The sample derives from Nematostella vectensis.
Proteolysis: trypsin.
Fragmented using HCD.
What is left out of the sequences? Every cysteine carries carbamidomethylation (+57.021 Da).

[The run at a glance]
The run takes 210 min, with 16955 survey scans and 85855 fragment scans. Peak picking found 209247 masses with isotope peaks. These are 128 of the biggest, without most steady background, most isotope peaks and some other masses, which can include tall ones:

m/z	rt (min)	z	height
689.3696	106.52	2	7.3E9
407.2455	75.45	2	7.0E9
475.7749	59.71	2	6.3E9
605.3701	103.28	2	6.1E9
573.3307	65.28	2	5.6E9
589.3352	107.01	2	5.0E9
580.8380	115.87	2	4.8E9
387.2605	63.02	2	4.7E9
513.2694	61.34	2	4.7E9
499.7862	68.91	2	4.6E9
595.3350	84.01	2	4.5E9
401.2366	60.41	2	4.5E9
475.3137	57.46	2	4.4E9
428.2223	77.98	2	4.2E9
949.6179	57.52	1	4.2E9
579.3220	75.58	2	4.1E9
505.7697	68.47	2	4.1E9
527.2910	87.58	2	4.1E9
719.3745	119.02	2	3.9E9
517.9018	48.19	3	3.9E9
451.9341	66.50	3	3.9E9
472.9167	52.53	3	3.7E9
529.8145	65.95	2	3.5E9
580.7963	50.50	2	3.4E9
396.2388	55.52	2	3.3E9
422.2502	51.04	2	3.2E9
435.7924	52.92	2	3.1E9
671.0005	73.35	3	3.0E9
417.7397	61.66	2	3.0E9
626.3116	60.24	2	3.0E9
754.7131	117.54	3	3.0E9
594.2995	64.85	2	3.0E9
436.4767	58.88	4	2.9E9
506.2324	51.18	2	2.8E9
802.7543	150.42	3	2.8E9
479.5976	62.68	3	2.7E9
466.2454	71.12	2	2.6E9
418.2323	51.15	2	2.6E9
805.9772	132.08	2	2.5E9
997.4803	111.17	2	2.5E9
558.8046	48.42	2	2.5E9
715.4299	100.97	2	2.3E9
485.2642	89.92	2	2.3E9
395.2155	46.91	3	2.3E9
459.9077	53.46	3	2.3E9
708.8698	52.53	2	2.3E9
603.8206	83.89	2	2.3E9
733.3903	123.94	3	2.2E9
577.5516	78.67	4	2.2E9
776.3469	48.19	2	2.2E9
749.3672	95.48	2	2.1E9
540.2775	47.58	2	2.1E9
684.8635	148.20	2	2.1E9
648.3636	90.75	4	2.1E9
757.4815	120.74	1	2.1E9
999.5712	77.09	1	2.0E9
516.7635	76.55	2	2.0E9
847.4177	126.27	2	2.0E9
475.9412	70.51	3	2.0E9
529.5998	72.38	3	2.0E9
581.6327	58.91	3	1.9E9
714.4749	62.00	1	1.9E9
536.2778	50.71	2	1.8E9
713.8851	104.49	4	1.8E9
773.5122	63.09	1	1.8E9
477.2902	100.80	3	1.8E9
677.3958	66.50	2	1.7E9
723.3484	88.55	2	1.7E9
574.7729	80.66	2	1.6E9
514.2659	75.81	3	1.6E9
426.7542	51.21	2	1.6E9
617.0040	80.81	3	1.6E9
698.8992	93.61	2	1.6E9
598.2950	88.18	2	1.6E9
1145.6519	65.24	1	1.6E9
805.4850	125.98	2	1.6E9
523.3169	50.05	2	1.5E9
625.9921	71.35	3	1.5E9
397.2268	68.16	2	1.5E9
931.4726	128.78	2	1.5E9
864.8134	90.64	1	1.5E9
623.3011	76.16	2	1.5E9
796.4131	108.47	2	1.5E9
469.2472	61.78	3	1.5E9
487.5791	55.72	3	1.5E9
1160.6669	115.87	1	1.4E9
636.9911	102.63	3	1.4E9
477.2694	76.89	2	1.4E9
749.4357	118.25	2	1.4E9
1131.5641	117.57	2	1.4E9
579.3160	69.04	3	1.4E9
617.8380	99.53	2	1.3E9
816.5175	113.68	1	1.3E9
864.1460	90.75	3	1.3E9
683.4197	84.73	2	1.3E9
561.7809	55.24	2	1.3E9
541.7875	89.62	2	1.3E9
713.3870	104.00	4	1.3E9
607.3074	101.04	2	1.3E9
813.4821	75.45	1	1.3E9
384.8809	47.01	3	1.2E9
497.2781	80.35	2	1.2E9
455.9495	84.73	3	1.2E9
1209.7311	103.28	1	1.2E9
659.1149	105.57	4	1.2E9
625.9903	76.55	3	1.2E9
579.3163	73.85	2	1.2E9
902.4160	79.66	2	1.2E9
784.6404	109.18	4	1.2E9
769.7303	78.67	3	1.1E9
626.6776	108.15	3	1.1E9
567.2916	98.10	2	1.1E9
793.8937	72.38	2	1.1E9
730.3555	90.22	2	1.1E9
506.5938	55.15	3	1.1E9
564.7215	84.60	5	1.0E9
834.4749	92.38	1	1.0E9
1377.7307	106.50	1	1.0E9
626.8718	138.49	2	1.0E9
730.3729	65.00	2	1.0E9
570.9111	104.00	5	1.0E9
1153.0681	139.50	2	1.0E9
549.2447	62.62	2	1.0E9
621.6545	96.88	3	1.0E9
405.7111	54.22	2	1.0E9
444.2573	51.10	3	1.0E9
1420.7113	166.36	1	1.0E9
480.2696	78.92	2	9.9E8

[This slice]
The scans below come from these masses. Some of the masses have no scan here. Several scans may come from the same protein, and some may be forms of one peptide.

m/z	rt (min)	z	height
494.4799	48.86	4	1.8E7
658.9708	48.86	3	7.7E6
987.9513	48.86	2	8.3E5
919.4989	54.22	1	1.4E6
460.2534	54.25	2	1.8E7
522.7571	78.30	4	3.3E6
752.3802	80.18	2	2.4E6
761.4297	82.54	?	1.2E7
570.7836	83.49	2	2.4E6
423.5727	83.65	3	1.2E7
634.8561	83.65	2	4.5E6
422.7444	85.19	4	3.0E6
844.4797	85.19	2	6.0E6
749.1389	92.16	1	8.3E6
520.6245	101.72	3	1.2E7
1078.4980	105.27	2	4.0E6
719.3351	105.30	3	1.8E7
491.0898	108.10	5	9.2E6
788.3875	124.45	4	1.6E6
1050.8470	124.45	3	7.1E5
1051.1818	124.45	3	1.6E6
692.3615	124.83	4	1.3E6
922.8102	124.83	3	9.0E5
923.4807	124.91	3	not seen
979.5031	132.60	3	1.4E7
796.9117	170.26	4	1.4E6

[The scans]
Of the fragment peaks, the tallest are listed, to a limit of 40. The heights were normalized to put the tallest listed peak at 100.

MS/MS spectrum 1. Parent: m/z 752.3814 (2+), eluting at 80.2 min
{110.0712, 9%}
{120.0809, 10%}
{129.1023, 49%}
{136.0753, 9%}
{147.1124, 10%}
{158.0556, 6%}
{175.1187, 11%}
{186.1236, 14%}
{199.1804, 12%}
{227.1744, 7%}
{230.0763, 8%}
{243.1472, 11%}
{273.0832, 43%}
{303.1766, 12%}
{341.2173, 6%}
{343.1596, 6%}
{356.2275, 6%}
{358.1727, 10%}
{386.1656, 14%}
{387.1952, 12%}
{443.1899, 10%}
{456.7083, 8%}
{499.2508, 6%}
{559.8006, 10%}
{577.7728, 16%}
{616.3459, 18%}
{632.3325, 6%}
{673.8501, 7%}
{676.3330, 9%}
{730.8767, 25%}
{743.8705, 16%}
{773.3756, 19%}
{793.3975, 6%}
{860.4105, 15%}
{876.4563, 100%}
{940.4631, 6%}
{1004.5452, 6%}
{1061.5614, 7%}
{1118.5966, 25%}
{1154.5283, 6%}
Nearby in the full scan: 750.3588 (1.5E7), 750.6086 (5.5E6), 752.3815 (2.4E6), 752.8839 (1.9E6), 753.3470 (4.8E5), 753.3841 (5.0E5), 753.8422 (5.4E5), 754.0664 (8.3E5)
Leading candidate: (carb)-NDLGGKPFSLEGAR, good, 85% or none of these, speculative, 15%
Source protein: Uncharacterized protein (NEMVEDRAFT_v1g243450, A7S7W7)
Explained peaks: 175.1187 [y1], 303.1766 [y3], 632.3325 [y6], 876.4563 [y8], 1004.5452 [y9], 1061.5614 [y10], 1118.5966 [y11], 559.8006 [y11^2], 616.3459 [y12^2], 673.8501 [y13^2], 158.0556 [b1], 273.0832 [b2], 386.1656 [b3], 443.1899 [b4], 358.1727 [a3], 743.8705 [precursor-NH3^2], 186.1236 [int. GK], 343.1596 [int. DLGG], 356.2275 [int. LGGK], 120.0809 [imm F]

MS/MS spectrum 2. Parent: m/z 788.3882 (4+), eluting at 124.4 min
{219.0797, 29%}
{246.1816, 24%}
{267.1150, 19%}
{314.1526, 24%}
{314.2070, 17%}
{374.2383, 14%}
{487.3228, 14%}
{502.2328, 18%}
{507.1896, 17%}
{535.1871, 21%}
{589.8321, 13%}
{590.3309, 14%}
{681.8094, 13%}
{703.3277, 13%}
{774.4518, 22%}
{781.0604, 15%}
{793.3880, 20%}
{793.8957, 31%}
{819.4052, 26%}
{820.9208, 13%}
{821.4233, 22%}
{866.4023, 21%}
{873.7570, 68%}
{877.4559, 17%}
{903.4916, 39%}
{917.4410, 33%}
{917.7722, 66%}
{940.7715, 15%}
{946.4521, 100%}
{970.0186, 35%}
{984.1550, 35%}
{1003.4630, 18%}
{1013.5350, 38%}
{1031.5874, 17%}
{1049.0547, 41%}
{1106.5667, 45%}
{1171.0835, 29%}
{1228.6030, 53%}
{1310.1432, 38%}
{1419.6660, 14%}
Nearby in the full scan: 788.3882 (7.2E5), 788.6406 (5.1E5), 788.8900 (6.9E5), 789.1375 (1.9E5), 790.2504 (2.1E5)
Leading candidate: SIISMYDEDASGKLGFEEFKETWLQVK, firm, 99%
Source protein: Uncharacterized protein (NEMVEDRAFT_v1g243450, A7S7W7)
Explained peaks: 246.1816 [y2], 374.2383 [y3], 487.3228 [y4], 774.4518 [y6], 903.4916 [y7], 1031.5874 [y8], 589.8321 [y9^2], 820.9208 [y13^2], 877.4559 [y14^2], 970.0186 [y16^2], 1013.5350 [y17^2], 1049.0547 [y18^2], 1106.5667 [y19^2], 1171.0835 [y20^2], 781.0604 [y20^3], 1228.6030 [y21^2], 819.4052 [y21^3], 1310.1432 [y22^2], 873.7570 [y22^3], 917.4410 [y23^3], 946.4521 [y24^3], 314.2070 [b3], 219.0797 [int. SM], 590.3309 [y9^2 iso1], 821.4233 [y13^2 iso1], 917.7722 [y23^3 iso1]

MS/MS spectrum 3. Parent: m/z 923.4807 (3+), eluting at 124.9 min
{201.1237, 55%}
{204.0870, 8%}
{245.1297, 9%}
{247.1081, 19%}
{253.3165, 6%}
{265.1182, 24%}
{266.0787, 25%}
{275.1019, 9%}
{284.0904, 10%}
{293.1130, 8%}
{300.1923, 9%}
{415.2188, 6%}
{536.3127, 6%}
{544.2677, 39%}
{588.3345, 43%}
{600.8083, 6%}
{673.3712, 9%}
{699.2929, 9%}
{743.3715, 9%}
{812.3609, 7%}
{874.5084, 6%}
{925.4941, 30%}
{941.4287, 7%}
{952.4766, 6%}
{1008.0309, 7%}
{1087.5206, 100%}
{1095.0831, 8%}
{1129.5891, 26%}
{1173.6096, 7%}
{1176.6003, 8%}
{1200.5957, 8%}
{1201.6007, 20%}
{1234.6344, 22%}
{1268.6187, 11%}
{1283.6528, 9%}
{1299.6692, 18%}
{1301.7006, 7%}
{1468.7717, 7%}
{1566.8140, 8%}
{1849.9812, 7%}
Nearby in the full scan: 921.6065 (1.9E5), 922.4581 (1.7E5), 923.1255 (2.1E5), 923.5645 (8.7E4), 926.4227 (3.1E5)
Leading candidate: SLVDYDLGGPLHSLVIPGEMHFLEK at M+2, good, 90%
Source protein: diphthine methyl ester synthase (NEMVEDRAFT_v1g93189, A7RTU2)
Explained peaks: 536.3127 [y4], 673.3712 [y5], 1087.5206 [y9], 544.2677 [y9^2], 1200.5957 [y10], 600.8083 [y10^2], 1299.6692 [y11], 1095.0831 [y20^2], 1176.6003 [y21^2], 1283.6528 [y23^2], 201.1237 [b2], 300.1923 [b3], 415.2188 [b4], 1566.8140 [b15], 699.2929 [int. PGEMHF], 1201.6007 [y10 iso1]

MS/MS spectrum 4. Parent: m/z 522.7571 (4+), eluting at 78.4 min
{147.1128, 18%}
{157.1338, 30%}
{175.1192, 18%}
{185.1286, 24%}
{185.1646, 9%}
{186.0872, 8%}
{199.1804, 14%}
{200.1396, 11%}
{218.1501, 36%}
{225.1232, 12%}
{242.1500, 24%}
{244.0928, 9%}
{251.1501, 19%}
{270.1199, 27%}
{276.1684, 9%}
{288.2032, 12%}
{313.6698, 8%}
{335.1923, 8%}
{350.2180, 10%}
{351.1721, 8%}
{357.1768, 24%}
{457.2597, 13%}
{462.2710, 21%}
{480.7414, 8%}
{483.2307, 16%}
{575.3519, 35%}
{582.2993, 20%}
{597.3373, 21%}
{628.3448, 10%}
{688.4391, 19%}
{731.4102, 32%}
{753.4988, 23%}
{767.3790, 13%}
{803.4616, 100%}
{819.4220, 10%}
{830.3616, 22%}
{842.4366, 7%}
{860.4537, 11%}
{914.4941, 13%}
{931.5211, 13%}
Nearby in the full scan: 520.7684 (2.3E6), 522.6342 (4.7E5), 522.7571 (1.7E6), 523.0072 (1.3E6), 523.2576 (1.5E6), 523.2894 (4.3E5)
Leading candidate: FKEFFDNLSGRDGEIDAK, tentative, 60% or none of these, tentative, 40%
Source protein: Uncharacterized protein (NEMVEDRAFT_v1g243450, A7S7W7), if the peptide is right
Explained peaks: 147.1128 [y1], 218.1501 [y2], 480.7414 [y9^2], 276.1684 [b2], 200.1396 [y2-H2O]

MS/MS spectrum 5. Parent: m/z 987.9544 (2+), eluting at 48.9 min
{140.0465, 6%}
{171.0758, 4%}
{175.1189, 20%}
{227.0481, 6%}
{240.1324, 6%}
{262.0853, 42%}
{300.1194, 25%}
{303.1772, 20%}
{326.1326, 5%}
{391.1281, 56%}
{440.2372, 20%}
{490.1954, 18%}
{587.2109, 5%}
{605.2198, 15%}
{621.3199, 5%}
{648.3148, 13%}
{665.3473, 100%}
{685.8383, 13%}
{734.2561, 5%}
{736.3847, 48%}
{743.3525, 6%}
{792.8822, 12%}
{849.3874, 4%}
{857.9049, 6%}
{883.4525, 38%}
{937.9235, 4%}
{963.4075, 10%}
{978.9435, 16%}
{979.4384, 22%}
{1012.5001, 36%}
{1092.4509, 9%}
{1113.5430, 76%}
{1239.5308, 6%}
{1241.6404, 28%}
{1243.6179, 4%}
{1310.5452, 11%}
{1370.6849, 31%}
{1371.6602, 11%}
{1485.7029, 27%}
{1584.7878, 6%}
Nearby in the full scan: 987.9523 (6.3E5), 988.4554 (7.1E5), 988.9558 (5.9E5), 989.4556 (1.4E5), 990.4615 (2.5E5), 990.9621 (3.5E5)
Leading candidate: TCEVDEKTEFAPQHQR, firm, 99%
Source protein: Uncharacterized protein (NEMVEDRAFT_v1g243450, A7S7W7)
Explained peaks: 175.1189 [y1], 303.1772 [y2], 440.2372 [y3], 665.3473 [y5], 736.3847 [y6], 883.4525 [y7], 1012.5001 [y8], 1113.5430 [y9], 1241.6404 [y10], 621.3199 [y10^2], 1370.6849 [y11], 685.8383 [y11^2], 1485.7029 [y12], 743.3525 [y12^2], 1584.7878 [y13], 792.8822 [y13^2], 262.0853 [b2], 391.1281 [b3], 490.1954 [b4], 605.2198 [b5], 734.2561 [b6], 963.4075 [b8], 1092.4509 [b9], 1239.5308 [b10], 1310.5452 [b11], 648.3148 [y5-NH3], 587.2109 [b5-H2O], 978.9435 [precursor-H2O^2], 979.4384 [precursor-NH3^2]

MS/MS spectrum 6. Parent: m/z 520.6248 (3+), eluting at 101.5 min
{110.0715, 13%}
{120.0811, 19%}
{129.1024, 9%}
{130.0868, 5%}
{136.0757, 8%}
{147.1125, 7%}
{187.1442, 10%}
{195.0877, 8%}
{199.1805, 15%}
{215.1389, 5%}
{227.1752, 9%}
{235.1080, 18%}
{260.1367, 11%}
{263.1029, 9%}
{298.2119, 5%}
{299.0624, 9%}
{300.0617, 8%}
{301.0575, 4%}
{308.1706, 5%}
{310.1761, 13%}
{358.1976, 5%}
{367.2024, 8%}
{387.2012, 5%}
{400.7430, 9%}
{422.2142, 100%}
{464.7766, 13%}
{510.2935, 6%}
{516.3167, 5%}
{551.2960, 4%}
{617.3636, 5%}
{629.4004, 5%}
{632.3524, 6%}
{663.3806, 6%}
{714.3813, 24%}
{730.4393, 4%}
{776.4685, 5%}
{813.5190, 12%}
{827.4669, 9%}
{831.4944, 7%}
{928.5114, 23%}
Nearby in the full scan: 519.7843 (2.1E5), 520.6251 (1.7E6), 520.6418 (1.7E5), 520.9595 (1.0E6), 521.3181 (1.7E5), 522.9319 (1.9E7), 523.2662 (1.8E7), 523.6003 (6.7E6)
Leading candidate: HGINPLTIGFSIYK, firm, 99%
Source protein: Uncharacterized protein (NEMVEDRAFT_v1g243450, A7S7W7)
Explained peaks: 147.1125 [y1], 310.1761 [y2], 510.2935 [y4], 714.3813 [y6], 827.4669 [y7], 928.5114 [y8], 195.0877 [b2], 308.1706 [b3], 422.2142 [b4], 260.1367 [b5^2], 632.3524 [b6], 367.2024 [b7^2], 129.1024 [y1-H2O], 130.0868 [y1-NH3], 358.1976 [b7-H2O^2], 187.1442 [int. LT-CO], 215.1389 [int. LT], 235.1080 [int. FS], 110.0715 [imm H], 120.0811 [imm F], 136.0757 [imm Y]

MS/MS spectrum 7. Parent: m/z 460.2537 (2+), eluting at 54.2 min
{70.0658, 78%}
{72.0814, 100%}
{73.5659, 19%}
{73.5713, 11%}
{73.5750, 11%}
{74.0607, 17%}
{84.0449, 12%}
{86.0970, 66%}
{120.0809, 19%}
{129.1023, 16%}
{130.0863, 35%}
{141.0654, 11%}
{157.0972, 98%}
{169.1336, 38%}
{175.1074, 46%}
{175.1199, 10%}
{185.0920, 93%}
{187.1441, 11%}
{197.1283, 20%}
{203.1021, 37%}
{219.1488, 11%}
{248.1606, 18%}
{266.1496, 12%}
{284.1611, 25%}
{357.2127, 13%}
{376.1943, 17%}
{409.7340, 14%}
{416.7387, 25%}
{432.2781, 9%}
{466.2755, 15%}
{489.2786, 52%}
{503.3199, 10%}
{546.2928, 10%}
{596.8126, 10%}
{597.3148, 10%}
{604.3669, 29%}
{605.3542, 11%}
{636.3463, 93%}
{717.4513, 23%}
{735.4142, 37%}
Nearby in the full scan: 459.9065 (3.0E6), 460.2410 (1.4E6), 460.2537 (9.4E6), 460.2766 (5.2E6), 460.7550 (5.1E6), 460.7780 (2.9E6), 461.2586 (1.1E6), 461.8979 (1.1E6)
Leading candidate: SPVFINSR, firm, 99%
Source protein: Uncharacterized protein (NEMVEDRAFT_v1g243450, A7S7W7)
Explained peaks: 175.1199 [y1], 376.1943 [y3], 489.2786 [y4], 636.3463 [y5], 735.4142 [y6], 416.7387 [y7^2], 185.0920 [b2], 284.1611 [b3], 266.1496 [b3-H2O], 157.0972 [a2], 169.1336 [int. PV-CO], 197.1283 [int. PV], 70.0658 [imm P], 72.0814 [imm V], 86.0970 [imm L/I], 120.0809 [imm F]

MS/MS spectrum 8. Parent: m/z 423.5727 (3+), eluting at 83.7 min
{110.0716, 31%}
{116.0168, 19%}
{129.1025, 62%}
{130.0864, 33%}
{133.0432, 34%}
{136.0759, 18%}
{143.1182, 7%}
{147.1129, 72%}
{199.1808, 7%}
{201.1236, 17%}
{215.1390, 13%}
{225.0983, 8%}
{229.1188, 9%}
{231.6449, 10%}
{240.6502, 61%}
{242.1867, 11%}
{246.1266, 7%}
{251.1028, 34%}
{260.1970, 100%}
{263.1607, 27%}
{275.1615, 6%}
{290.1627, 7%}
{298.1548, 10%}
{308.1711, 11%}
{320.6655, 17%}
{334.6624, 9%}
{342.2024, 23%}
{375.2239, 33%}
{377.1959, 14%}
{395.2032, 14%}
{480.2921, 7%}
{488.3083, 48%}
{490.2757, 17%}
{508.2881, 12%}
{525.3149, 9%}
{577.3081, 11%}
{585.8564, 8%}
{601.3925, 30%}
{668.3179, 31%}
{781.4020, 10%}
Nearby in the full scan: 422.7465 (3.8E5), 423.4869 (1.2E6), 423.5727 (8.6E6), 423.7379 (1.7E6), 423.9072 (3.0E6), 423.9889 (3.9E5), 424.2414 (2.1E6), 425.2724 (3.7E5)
Leading candidate: GLHSLCLLDIK, firm, 99%
Source protein: diphthine methyl ester synthase (NEMVEDRAFT_v1g93189, A7RTU2)
Explained peaks: 147.1129 [y1], 260.1970 [y2], 375.2239 [y3], 488.3083 [y4], 601.3925 [y5], 308.1711 [b3], 395.2032 [b4], 508.2881 [b5], 668.3179 [b6], 334.6624 [b6^2], 781.4020 [b7], 129.1025 [y1-H2O], 130.0864 [y1-NH3], 242.1867 [y2-H2O], 290.1627 [b3-H2O], 377.1959 [b4-H2O], 490.2757 [b5-H2O], 143.1182 [a2], 480.2921 [a5], 201.1236 [int. SL], 225.0983 [int. HS], 229.1188 [int. LD], 342.2024 [int. LLD], 110.0716 [imm H], 133.0432 [imm C(cam)]

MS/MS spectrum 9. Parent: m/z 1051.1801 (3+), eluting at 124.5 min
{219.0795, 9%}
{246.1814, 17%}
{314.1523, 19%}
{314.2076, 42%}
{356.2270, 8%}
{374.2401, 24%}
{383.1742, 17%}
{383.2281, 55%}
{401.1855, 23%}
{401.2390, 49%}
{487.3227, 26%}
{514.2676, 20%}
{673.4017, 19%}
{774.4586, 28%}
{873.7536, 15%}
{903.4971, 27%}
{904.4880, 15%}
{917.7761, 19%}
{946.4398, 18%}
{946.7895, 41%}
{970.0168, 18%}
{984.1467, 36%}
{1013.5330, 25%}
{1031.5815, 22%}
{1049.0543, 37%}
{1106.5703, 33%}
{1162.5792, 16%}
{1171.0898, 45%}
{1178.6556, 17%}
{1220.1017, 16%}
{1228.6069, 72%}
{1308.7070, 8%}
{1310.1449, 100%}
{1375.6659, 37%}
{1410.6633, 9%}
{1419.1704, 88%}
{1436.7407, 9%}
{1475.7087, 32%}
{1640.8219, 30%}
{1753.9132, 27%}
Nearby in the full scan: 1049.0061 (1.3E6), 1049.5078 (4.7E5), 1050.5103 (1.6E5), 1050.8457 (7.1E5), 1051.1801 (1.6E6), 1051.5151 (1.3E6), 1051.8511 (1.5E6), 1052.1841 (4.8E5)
Leading candidate: SIISMYDEDASGKLGFEEFKETWLQVK at M+1, firm, 99%
Source protein: Uncharacterized protein (NEMVEDRAFT_v1g243450, A7S7W7)
Explained peaks: 246.1814 [y2], 374.2401 [y3], 487.3227 [y4], 673.4017 [y5], 774.4586 [y6], 903.4971 [y7], 1031.5815 [y8], 1178.6556 [y9], 1436.7407 [y11], 1640.8219 [y13], 1753.9132 [y14], 970.0168 [y16^2], 1013.5330 [y17^2], 1049.0543 [y18^2], 1106.5703 [y19^2], 1171.0898 [y20^2], 1228.6069 [y21^2], 1310.1449 [y22^2], 1375.6659 [y23^2], 1419.1704 [y24^2], 1475.7087 [y25^2], 984.1467 [y25^3], 314.2076 [b3], 401.2390 [b4], 356.2270 [y3-H2O], 1162.5792 [y20-NH3^2], 1220.1017 [y21-NH3^2], 1410.6633 [y24-NH3^2], 383.2281 [b4-H2O], 514.2676 [b5-H2O], 219.0795 [int. SM]

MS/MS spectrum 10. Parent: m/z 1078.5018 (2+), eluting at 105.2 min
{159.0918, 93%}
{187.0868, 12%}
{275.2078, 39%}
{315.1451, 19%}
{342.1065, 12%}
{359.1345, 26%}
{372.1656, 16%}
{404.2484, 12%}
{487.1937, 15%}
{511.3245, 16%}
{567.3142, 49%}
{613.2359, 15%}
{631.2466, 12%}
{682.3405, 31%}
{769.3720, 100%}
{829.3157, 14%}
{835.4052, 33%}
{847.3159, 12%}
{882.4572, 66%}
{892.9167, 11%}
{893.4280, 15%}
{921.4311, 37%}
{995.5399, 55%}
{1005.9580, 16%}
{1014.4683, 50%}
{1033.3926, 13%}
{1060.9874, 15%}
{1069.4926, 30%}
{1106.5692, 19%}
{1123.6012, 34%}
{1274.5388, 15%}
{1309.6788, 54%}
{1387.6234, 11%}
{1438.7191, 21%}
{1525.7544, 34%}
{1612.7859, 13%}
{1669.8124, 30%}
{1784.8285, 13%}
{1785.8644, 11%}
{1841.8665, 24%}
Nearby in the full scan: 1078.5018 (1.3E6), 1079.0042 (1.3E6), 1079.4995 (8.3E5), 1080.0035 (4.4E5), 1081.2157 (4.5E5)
Leading candidate: GAWGDGSSEWQLLSDYEKK, firm, 99%
Source protein: Uncharacterized protein (NEMVEDRAFT_v1g243450, A7S7W7)
Explained peaks: 275.2078 [y2], 404.2484 [y3], 567.3142 [y4], 682.3405 [y5], 769.3720 [y6], 882.4572 [y7], 995.5399 [y8], 1123.6012 [y9], 1309.6788 [y10], 1438.7191 [y11], 1525.7544 [y12], 1612.7859 [y13], 1669.8124 [y14], 835.4052 [y14^2], 1784.8285 [y15], 892.9167 [y15^2], 1841.8665 [y16], 921.4311 [y16^2], 1014.4683 [y17^2], 315.1451 [b3], 372.1656 [b4], 487.1937 [b5], 631.2466 [b7], 847.3159 [b9], 1033.3926 [b10], 1274.5388 [b12], 1387.6234 [b13], 1106.5692 [y9-NH3], 1005.9580 [y17-NH3^2], 613.2359 [b7-H2O], 829.3157 [b9-H2O], 1069.4926 [precursor-H2O^2], 359.1345 [int. WGD], 159.0918 [imm W]

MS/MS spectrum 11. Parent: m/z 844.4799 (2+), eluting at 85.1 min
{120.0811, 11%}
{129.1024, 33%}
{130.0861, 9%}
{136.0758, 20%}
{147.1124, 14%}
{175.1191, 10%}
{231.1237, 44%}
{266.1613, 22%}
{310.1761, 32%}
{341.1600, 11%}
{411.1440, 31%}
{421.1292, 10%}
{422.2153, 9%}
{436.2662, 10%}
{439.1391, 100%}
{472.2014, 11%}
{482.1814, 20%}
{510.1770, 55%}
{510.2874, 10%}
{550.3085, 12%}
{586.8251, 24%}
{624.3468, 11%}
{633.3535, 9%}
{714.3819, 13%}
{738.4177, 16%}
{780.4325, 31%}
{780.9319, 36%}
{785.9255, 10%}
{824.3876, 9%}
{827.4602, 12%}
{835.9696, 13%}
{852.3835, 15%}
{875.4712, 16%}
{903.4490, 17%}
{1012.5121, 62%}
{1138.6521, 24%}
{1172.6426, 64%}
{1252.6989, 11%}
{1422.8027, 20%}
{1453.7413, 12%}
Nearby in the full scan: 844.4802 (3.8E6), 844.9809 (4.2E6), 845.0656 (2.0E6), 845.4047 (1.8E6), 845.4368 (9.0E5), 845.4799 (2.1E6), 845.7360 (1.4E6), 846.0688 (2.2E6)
Against scan 6, this peptide measures about 128.09 Da heavier. The peaks in common include that scan's y1, y2, y4, y6 and y7. Shifted by that mass: that scan's b3 to 436.2662 (b4 here), b4 to 550.3085 (b5 here).
Leading candidate: KHGINPLTIGFSIYK, firm, 99%
Source protein: Uncharacterized protein (NEMVEDRAFT_v1g243450, A7S7W7)
Explained peaks: 147.1124 [y1], 310.1761 [y2], 510.2874 [y4], 714.3819 [y6], 827.4602 [y7], 1138.6521 [y10], 1252.6989 [y11], 1422.8027 [y13], 780.4325 [y14^2], 266.1613 [b2], 436.2662 [b4], 550.3085 [b5], 633.3535 [b12^2], 129.1024 [y1-H2O], 130.0861 [y1-NH3], 624.3468 [b12-H2O^2], 835.9696 [precursor-NH3^2], 422.2153 [int. HGIN], 120.0811 [imm F], 136.0758 [imm Y], 780.9319 [y14^2 iso1]

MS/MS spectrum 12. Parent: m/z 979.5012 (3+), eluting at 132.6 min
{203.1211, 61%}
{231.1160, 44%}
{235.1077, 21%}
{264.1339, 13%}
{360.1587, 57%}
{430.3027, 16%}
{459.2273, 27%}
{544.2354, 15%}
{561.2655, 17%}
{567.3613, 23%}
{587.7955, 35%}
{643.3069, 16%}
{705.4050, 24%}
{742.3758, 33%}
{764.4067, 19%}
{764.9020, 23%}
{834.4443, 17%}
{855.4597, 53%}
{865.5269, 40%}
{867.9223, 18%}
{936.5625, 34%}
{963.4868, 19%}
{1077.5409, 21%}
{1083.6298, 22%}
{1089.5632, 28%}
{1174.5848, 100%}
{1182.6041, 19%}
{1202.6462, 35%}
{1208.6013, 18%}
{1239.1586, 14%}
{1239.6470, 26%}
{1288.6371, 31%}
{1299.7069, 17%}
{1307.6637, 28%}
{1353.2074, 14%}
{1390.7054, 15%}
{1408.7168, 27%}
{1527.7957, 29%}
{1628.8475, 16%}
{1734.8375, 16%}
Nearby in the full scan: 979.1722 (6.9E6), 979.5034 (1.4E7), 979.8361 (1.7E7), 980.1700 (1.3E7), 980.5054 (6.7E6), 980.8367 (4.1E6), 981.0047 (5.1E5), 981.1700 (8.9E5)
Leading candidate: YALPPGEYVVIPTTFNPNEEGNFVLR, good, 90%
Source protein: Uncharacterized protein (NEMVEDRAFT_v1g243450, A7S7W7)
Explained peaks: 705.4050 [y6], 834.4443 [y7], 963.4868 [y8], 1077.5409 [y9], 1174.5848 [y10], 587.7955 [y10^2], 1288.6371 [y11], 1734.8375 [y15], 867.9223 [y15^2], 235.1077 [b2], 1089.5632 [b10], 1202.6462 [b11], 1299.7069 [b12], 561.2655 [int. PTTFN], 643.3069 [int. PPGEYV]
Probable second peptide in the scan: MVEVLAEEAHVVTPMSEFAGQIHAIVK (3+), giving 231.1160 [b2], 360.1587 [b3], 430.3027 [y4], 459.2273 [b4], 567.3613 [y5], 865.5269 [y8], 936.5625 [y9], 1083.6298 [y10], 1208.6013 [b11], 1307.6637 [b12], 1408.7168 [b13], 1527.7957 [y14], 1628.8475 [y15]

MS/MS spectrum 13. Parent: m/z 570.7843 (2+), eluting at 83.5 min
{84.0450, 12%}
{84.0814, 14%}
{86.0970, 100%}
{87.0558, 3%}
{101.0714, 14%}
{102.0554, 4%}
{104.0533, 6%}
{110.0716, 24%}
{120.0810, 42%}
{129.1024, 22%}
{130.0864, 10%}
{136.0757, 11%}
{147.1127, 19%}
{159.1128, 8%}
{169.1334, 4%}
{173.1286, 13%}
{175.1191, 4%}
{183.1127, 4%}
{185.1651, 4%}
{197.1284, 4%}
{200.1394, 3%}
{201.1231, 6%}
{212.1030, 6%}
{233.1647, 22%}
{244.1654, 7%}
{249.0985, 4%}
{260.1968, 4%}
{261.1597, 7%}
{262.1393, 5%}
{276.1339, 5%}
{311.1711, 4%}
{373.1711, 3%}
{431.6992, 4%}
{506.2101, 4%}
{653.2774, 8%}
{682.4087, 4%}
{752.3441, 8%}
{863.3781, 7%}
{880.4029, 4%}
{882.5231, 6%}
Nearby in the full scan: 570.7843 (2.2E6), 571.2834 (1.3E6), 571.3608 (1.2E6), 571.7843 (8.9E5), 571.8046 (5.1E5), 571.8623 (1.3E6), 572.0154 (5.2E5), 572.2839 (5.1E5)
Leading candidate: IFQVFDEDK, firm, 99%
Source protein: Uncharacterized protein (NEMVEDRAFT_v1g243450, A7S7W7)
Explained peaks: 147.1127 [y1], 262.1393 [y2], 506.2101 [y4], 653.2774 [y5], 752.3441 [y6], 880.4029 [y7], 261.1597 [b2], 129.1024 [y1-H2O], 130.0864 [y1-NH3], 373.1711 [y3-H2O], 863.3781 [y7-NH3], 431.6992 [y7-H2O^2], 233.1647 [a2], 276.1339 [int. FQ], 84.0450 [imm E-H2O], 84.0814 [imm K-NH3], 86.0970 [imm L/I], 101.0714 [imm Q], 102.0554 [imm E], 120.0810 [imm F]

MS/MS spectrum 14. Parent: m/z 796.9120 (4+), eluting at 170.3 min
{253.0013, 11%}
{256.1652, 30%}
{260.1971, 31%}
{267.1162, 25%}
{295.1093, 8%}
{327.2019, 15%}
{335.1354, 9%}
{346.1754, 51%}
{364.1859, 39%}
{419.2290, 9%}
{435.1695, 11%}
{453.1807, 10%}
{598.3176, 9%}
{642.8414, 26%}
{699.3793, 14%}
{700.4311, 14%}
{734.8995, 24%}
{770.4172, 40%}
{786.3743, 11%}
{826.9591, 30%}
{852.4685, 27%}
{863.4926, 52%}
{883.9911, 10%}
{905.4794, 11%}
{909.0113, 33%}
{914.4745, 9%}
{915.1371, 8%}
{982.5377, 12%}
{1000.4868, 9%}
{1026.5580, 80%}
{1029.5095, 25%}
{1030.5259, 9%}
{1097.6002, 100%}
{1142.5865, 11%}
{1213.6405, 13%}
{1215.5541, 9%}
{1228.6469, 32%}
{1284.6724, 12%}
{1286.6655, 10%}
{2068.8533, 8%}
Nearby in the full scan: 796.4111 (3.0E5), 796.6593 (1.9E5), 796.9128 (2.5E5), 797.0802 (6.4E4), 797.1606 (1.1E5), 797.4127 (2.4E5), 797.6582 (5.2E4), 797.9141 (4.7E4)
Leading candidate: LDIQQGMLGDCWLLAAIAALTQHSALMNK at M+2, good, 90%
Source protein: Uncharacterized protein (NEMVEDRAFT_v1g243450, A7S7W7)
Explained peaks: 1029.5095 [y9], 1142.5865 [y10], 1213.6405 [y11], 1284.6724 [y12], 642.8414 [y12^2], 699.3793 [y13^2], 734.8995 [y14^2], 770.4172 [y15^2], 826.9591 [y16^2], 598.3176 [b5], 786.3743 [b7], 256.1652 [int. LAA], 327.2019 [int. AAIA]

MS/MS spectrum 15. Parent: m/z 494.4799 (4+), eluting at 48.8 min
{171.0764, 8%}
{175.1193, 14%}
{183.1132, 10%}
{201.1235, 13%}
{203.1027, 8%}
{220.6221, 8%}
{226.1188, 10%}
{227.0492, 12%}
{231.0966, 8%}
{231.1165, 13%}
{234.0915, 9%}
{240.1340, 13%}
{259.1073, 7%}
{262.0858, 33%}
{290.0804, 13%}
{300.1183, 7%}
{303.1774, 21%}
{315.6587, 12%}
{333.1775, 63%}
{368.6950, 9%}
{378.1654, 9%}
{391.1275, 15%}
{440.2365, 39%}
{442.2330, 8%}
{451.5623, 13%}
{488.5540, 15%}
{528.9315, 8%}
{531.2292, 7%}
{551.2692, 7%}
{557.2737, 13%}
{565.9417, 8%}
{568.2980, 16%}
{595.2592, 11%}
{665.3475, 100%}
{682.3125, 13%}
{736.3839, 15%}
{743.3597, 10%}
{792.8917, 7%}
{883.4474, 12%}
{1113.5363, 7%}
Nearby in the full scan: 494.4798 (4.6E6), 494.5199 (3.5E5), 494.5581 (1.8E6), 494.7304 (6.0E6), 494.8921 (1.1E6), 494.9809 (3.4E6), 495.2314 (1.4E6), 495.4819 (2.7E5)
The same neutral mass as scan 5, in a different charge state and at about the same time. Shared peaks include that scan's y2, y3, y5, y6, y7, y9, y12^2 and y13^2.
Leading candidate: TCEVDEKTEFAPQHQR, firm, 99%
Source protein: Uncharacterized protein (NEMVEDRAFT_v1g243450, A7S7W7)
Explained peaks: 175.1193 [y1], 303.1774 [y2], 440.2365 [y3], 220.6221 [y3^2], 568.2980 [y4], 665.3475 [y5], 333.1775 [y5^2], 736.3839 [y6], 368.6950 [y6^2], 883.4474 [y7], 442.2330 [y7^2], 1113.5363 [y9], 557.2737 [y9^2], 743.3597 [y12^2], 792.8917 [y13^2], 528.9315 [y13^3], 262.0858 [b2], 391.1275 [b3], 551.2692 [y4-NH3], 234.0915 [a2], 203.1027 [int. TE-CO], 226.1188 [int. PQ], 231.0966 [int. TE], 290.0804 [int. CE], 378.1654 [int. TEF]

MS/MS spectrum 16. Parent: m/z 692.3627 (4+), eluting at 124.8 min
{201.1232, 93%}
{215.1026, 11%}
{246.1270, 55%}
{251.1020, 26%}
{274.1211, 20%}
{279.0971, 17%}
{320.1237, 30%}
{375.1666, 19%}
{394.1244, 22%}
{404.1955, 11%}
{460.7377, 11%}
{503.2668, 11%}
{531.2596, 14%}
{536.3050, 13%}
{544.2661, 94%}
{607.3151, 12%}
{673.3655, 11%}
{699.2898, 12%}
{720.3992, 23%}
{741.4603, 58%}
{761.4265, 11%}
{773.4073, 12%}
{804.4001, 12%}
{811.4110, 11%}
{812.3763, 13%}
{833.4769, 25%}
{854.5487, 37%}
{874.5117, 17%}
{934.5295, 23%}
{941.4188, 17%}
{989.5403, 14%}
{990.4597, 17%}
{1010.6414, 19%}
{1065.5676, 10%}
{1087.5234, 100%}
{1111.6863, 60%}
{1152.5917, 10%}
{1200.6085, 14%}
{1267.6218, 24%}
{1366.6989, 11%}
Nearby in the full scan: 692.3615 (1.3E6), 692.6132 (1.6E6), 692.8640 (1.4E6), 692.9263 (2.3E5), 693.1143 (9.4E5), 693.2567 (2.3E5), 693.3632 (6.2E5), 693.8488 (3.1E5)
Leading candidate: SLVDYDLGGPLHSLVIPGEMHFLEK, good, 90%
Source protein: diphthine methyl ester synthase (NEMVEDRAFT_v1g93189, A7RTU2)
Explained peaks: 536.3050 [y4], 673.3655 [y5], 804.4001 [y6], 990.4597 [y8], 1087.5234 [y9], 544.2661 [y9^2], 1200.6085 [y10], 201.1232 [b2], 1267.6218 [b12], 394.1244 [int. DYD], 699.2898 [int. PGEMHF]
Probable second peptide in the scan: CITGVLPTLAALR (2+), giving 274.1211 [b2], 375.1666 [b3], 531.2596 [b5], 741.4603 [y7], 854.5487 [y8], 1111.6863 [y11]

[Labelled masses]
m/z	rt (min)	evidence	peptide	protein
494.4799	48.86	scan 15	TCEVDEKTEFAPQHQR	Uncharacterized protein (A7S7W7)
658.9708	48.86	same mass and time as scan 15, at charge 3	TCEVDEKTEFAPQHQR	Uncharacterized protein (A7S7W7)
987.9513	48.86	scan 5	TCEVDEKTEFAPQHQR	Uncharacterized protein (A7S7W7)
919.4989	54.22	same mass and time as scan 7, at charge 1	SPVFINSR	Uncharacterized protein (A7S7W7)
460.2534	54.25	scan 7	SPVFINSR	Uncharacterized protein (A7S7W7)
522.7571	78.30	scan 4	FKEFFDNLSGRDGEIDAK (uncertain)	Uncharacterized protein (A7S7W7), if the peptide is right
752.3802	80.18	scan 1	(carb)-NDLGGKPFSLEGAR	Uncharacterized protein (A7S7W7)
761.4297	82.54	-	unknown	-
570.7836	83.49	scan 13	IFQVFDEDK	Uncharacterized protein (A7S7W7)
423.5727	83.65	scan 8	GLHSLCLLDIK	diphthine methyl ester synthase (A7RTU2)
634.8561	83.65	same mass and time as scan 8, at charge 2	GLHSLCLLDIK	diphthine methyl ester synthase (A7RTU2)
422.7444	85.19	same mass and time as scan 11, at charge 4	KHGINPLTIGFSIYK	Uncharacterized protein (A7S7W7)
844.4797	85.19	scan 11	KHGINPLTIGFSIYK	Uncharacterized protein (A7S7W7)
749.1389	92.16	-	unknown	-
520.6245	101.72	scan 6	HGINPLTIGFSIYK	Uncharacterized protein (A7S7W7)
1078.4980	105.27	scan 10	GAWGDGSSEWQLLSDYEKK	Uncharacterized protein (A7S7W7)
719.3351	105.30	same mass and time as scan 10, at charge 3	GAWGDGSSEWQLLSDYEKK	Uncharacterized protein (A7S7W7)
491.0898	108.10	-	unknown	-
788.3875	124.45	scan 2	SIISMYDEDASGKLGFEEFKETWLQVK	Uncharacterized protein (A7S7W7)
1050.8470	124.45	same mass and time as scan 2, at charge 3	SIISMYDEDASGKLGFEEFKETWLQVK	Uncharacterized protein (A7S7W7)
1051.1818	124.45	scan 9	SIISMYDEDASGKLGFEEFKETWLQVK at M+1	Uncharacterized protein (A7S7W7)
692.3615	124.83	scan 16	SLVDYDLGGPLHSLVIPGEMHFLEK	diphthine methyl ester synthase (A7RTU2)
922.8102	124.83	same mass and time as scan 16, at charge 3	SLVDYDLGGPLHSLVIPGEMHFLEK	diphthine methyl ester synthase (A7RTU2)
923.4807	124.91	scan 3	SLVDYDLGGPLHSLVIPGEMHFLEK at M+2	diphthine methyl ester synthase (A7RTU2)
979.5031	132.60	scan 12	YALPPGEYVVIPTTFNPNEEGNFVLR	Uncharacterized protein (A7S7W7)
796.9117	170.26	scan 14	LDIQQGMLGDCWLLAAIAALTQHSALMNK at M+2	Uncharacterized protein (A7S7W7)

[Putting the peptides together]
- Scans 1, 2, 5, 6, 7, 9, 10, 11, 12, 13, 14 and 15: 10 peptides of Uncharacterized protein (NEMVEDRAFT_v1g243450, A7S7W7). These scans cover residues 64-92, 272-290, 396-410, 435-442, 448-473, 482-497, 542-582 and 587-595 of its 678 residues. Scan 4 may belong here too.
- Scans 3, 8 and 16: 2 peptides of diphthine methyl ester synthase (NEMVEDRAFT_v1g93189, A7RTU2). These scans cover residues 156-166 and 239-263 of its 279 residues.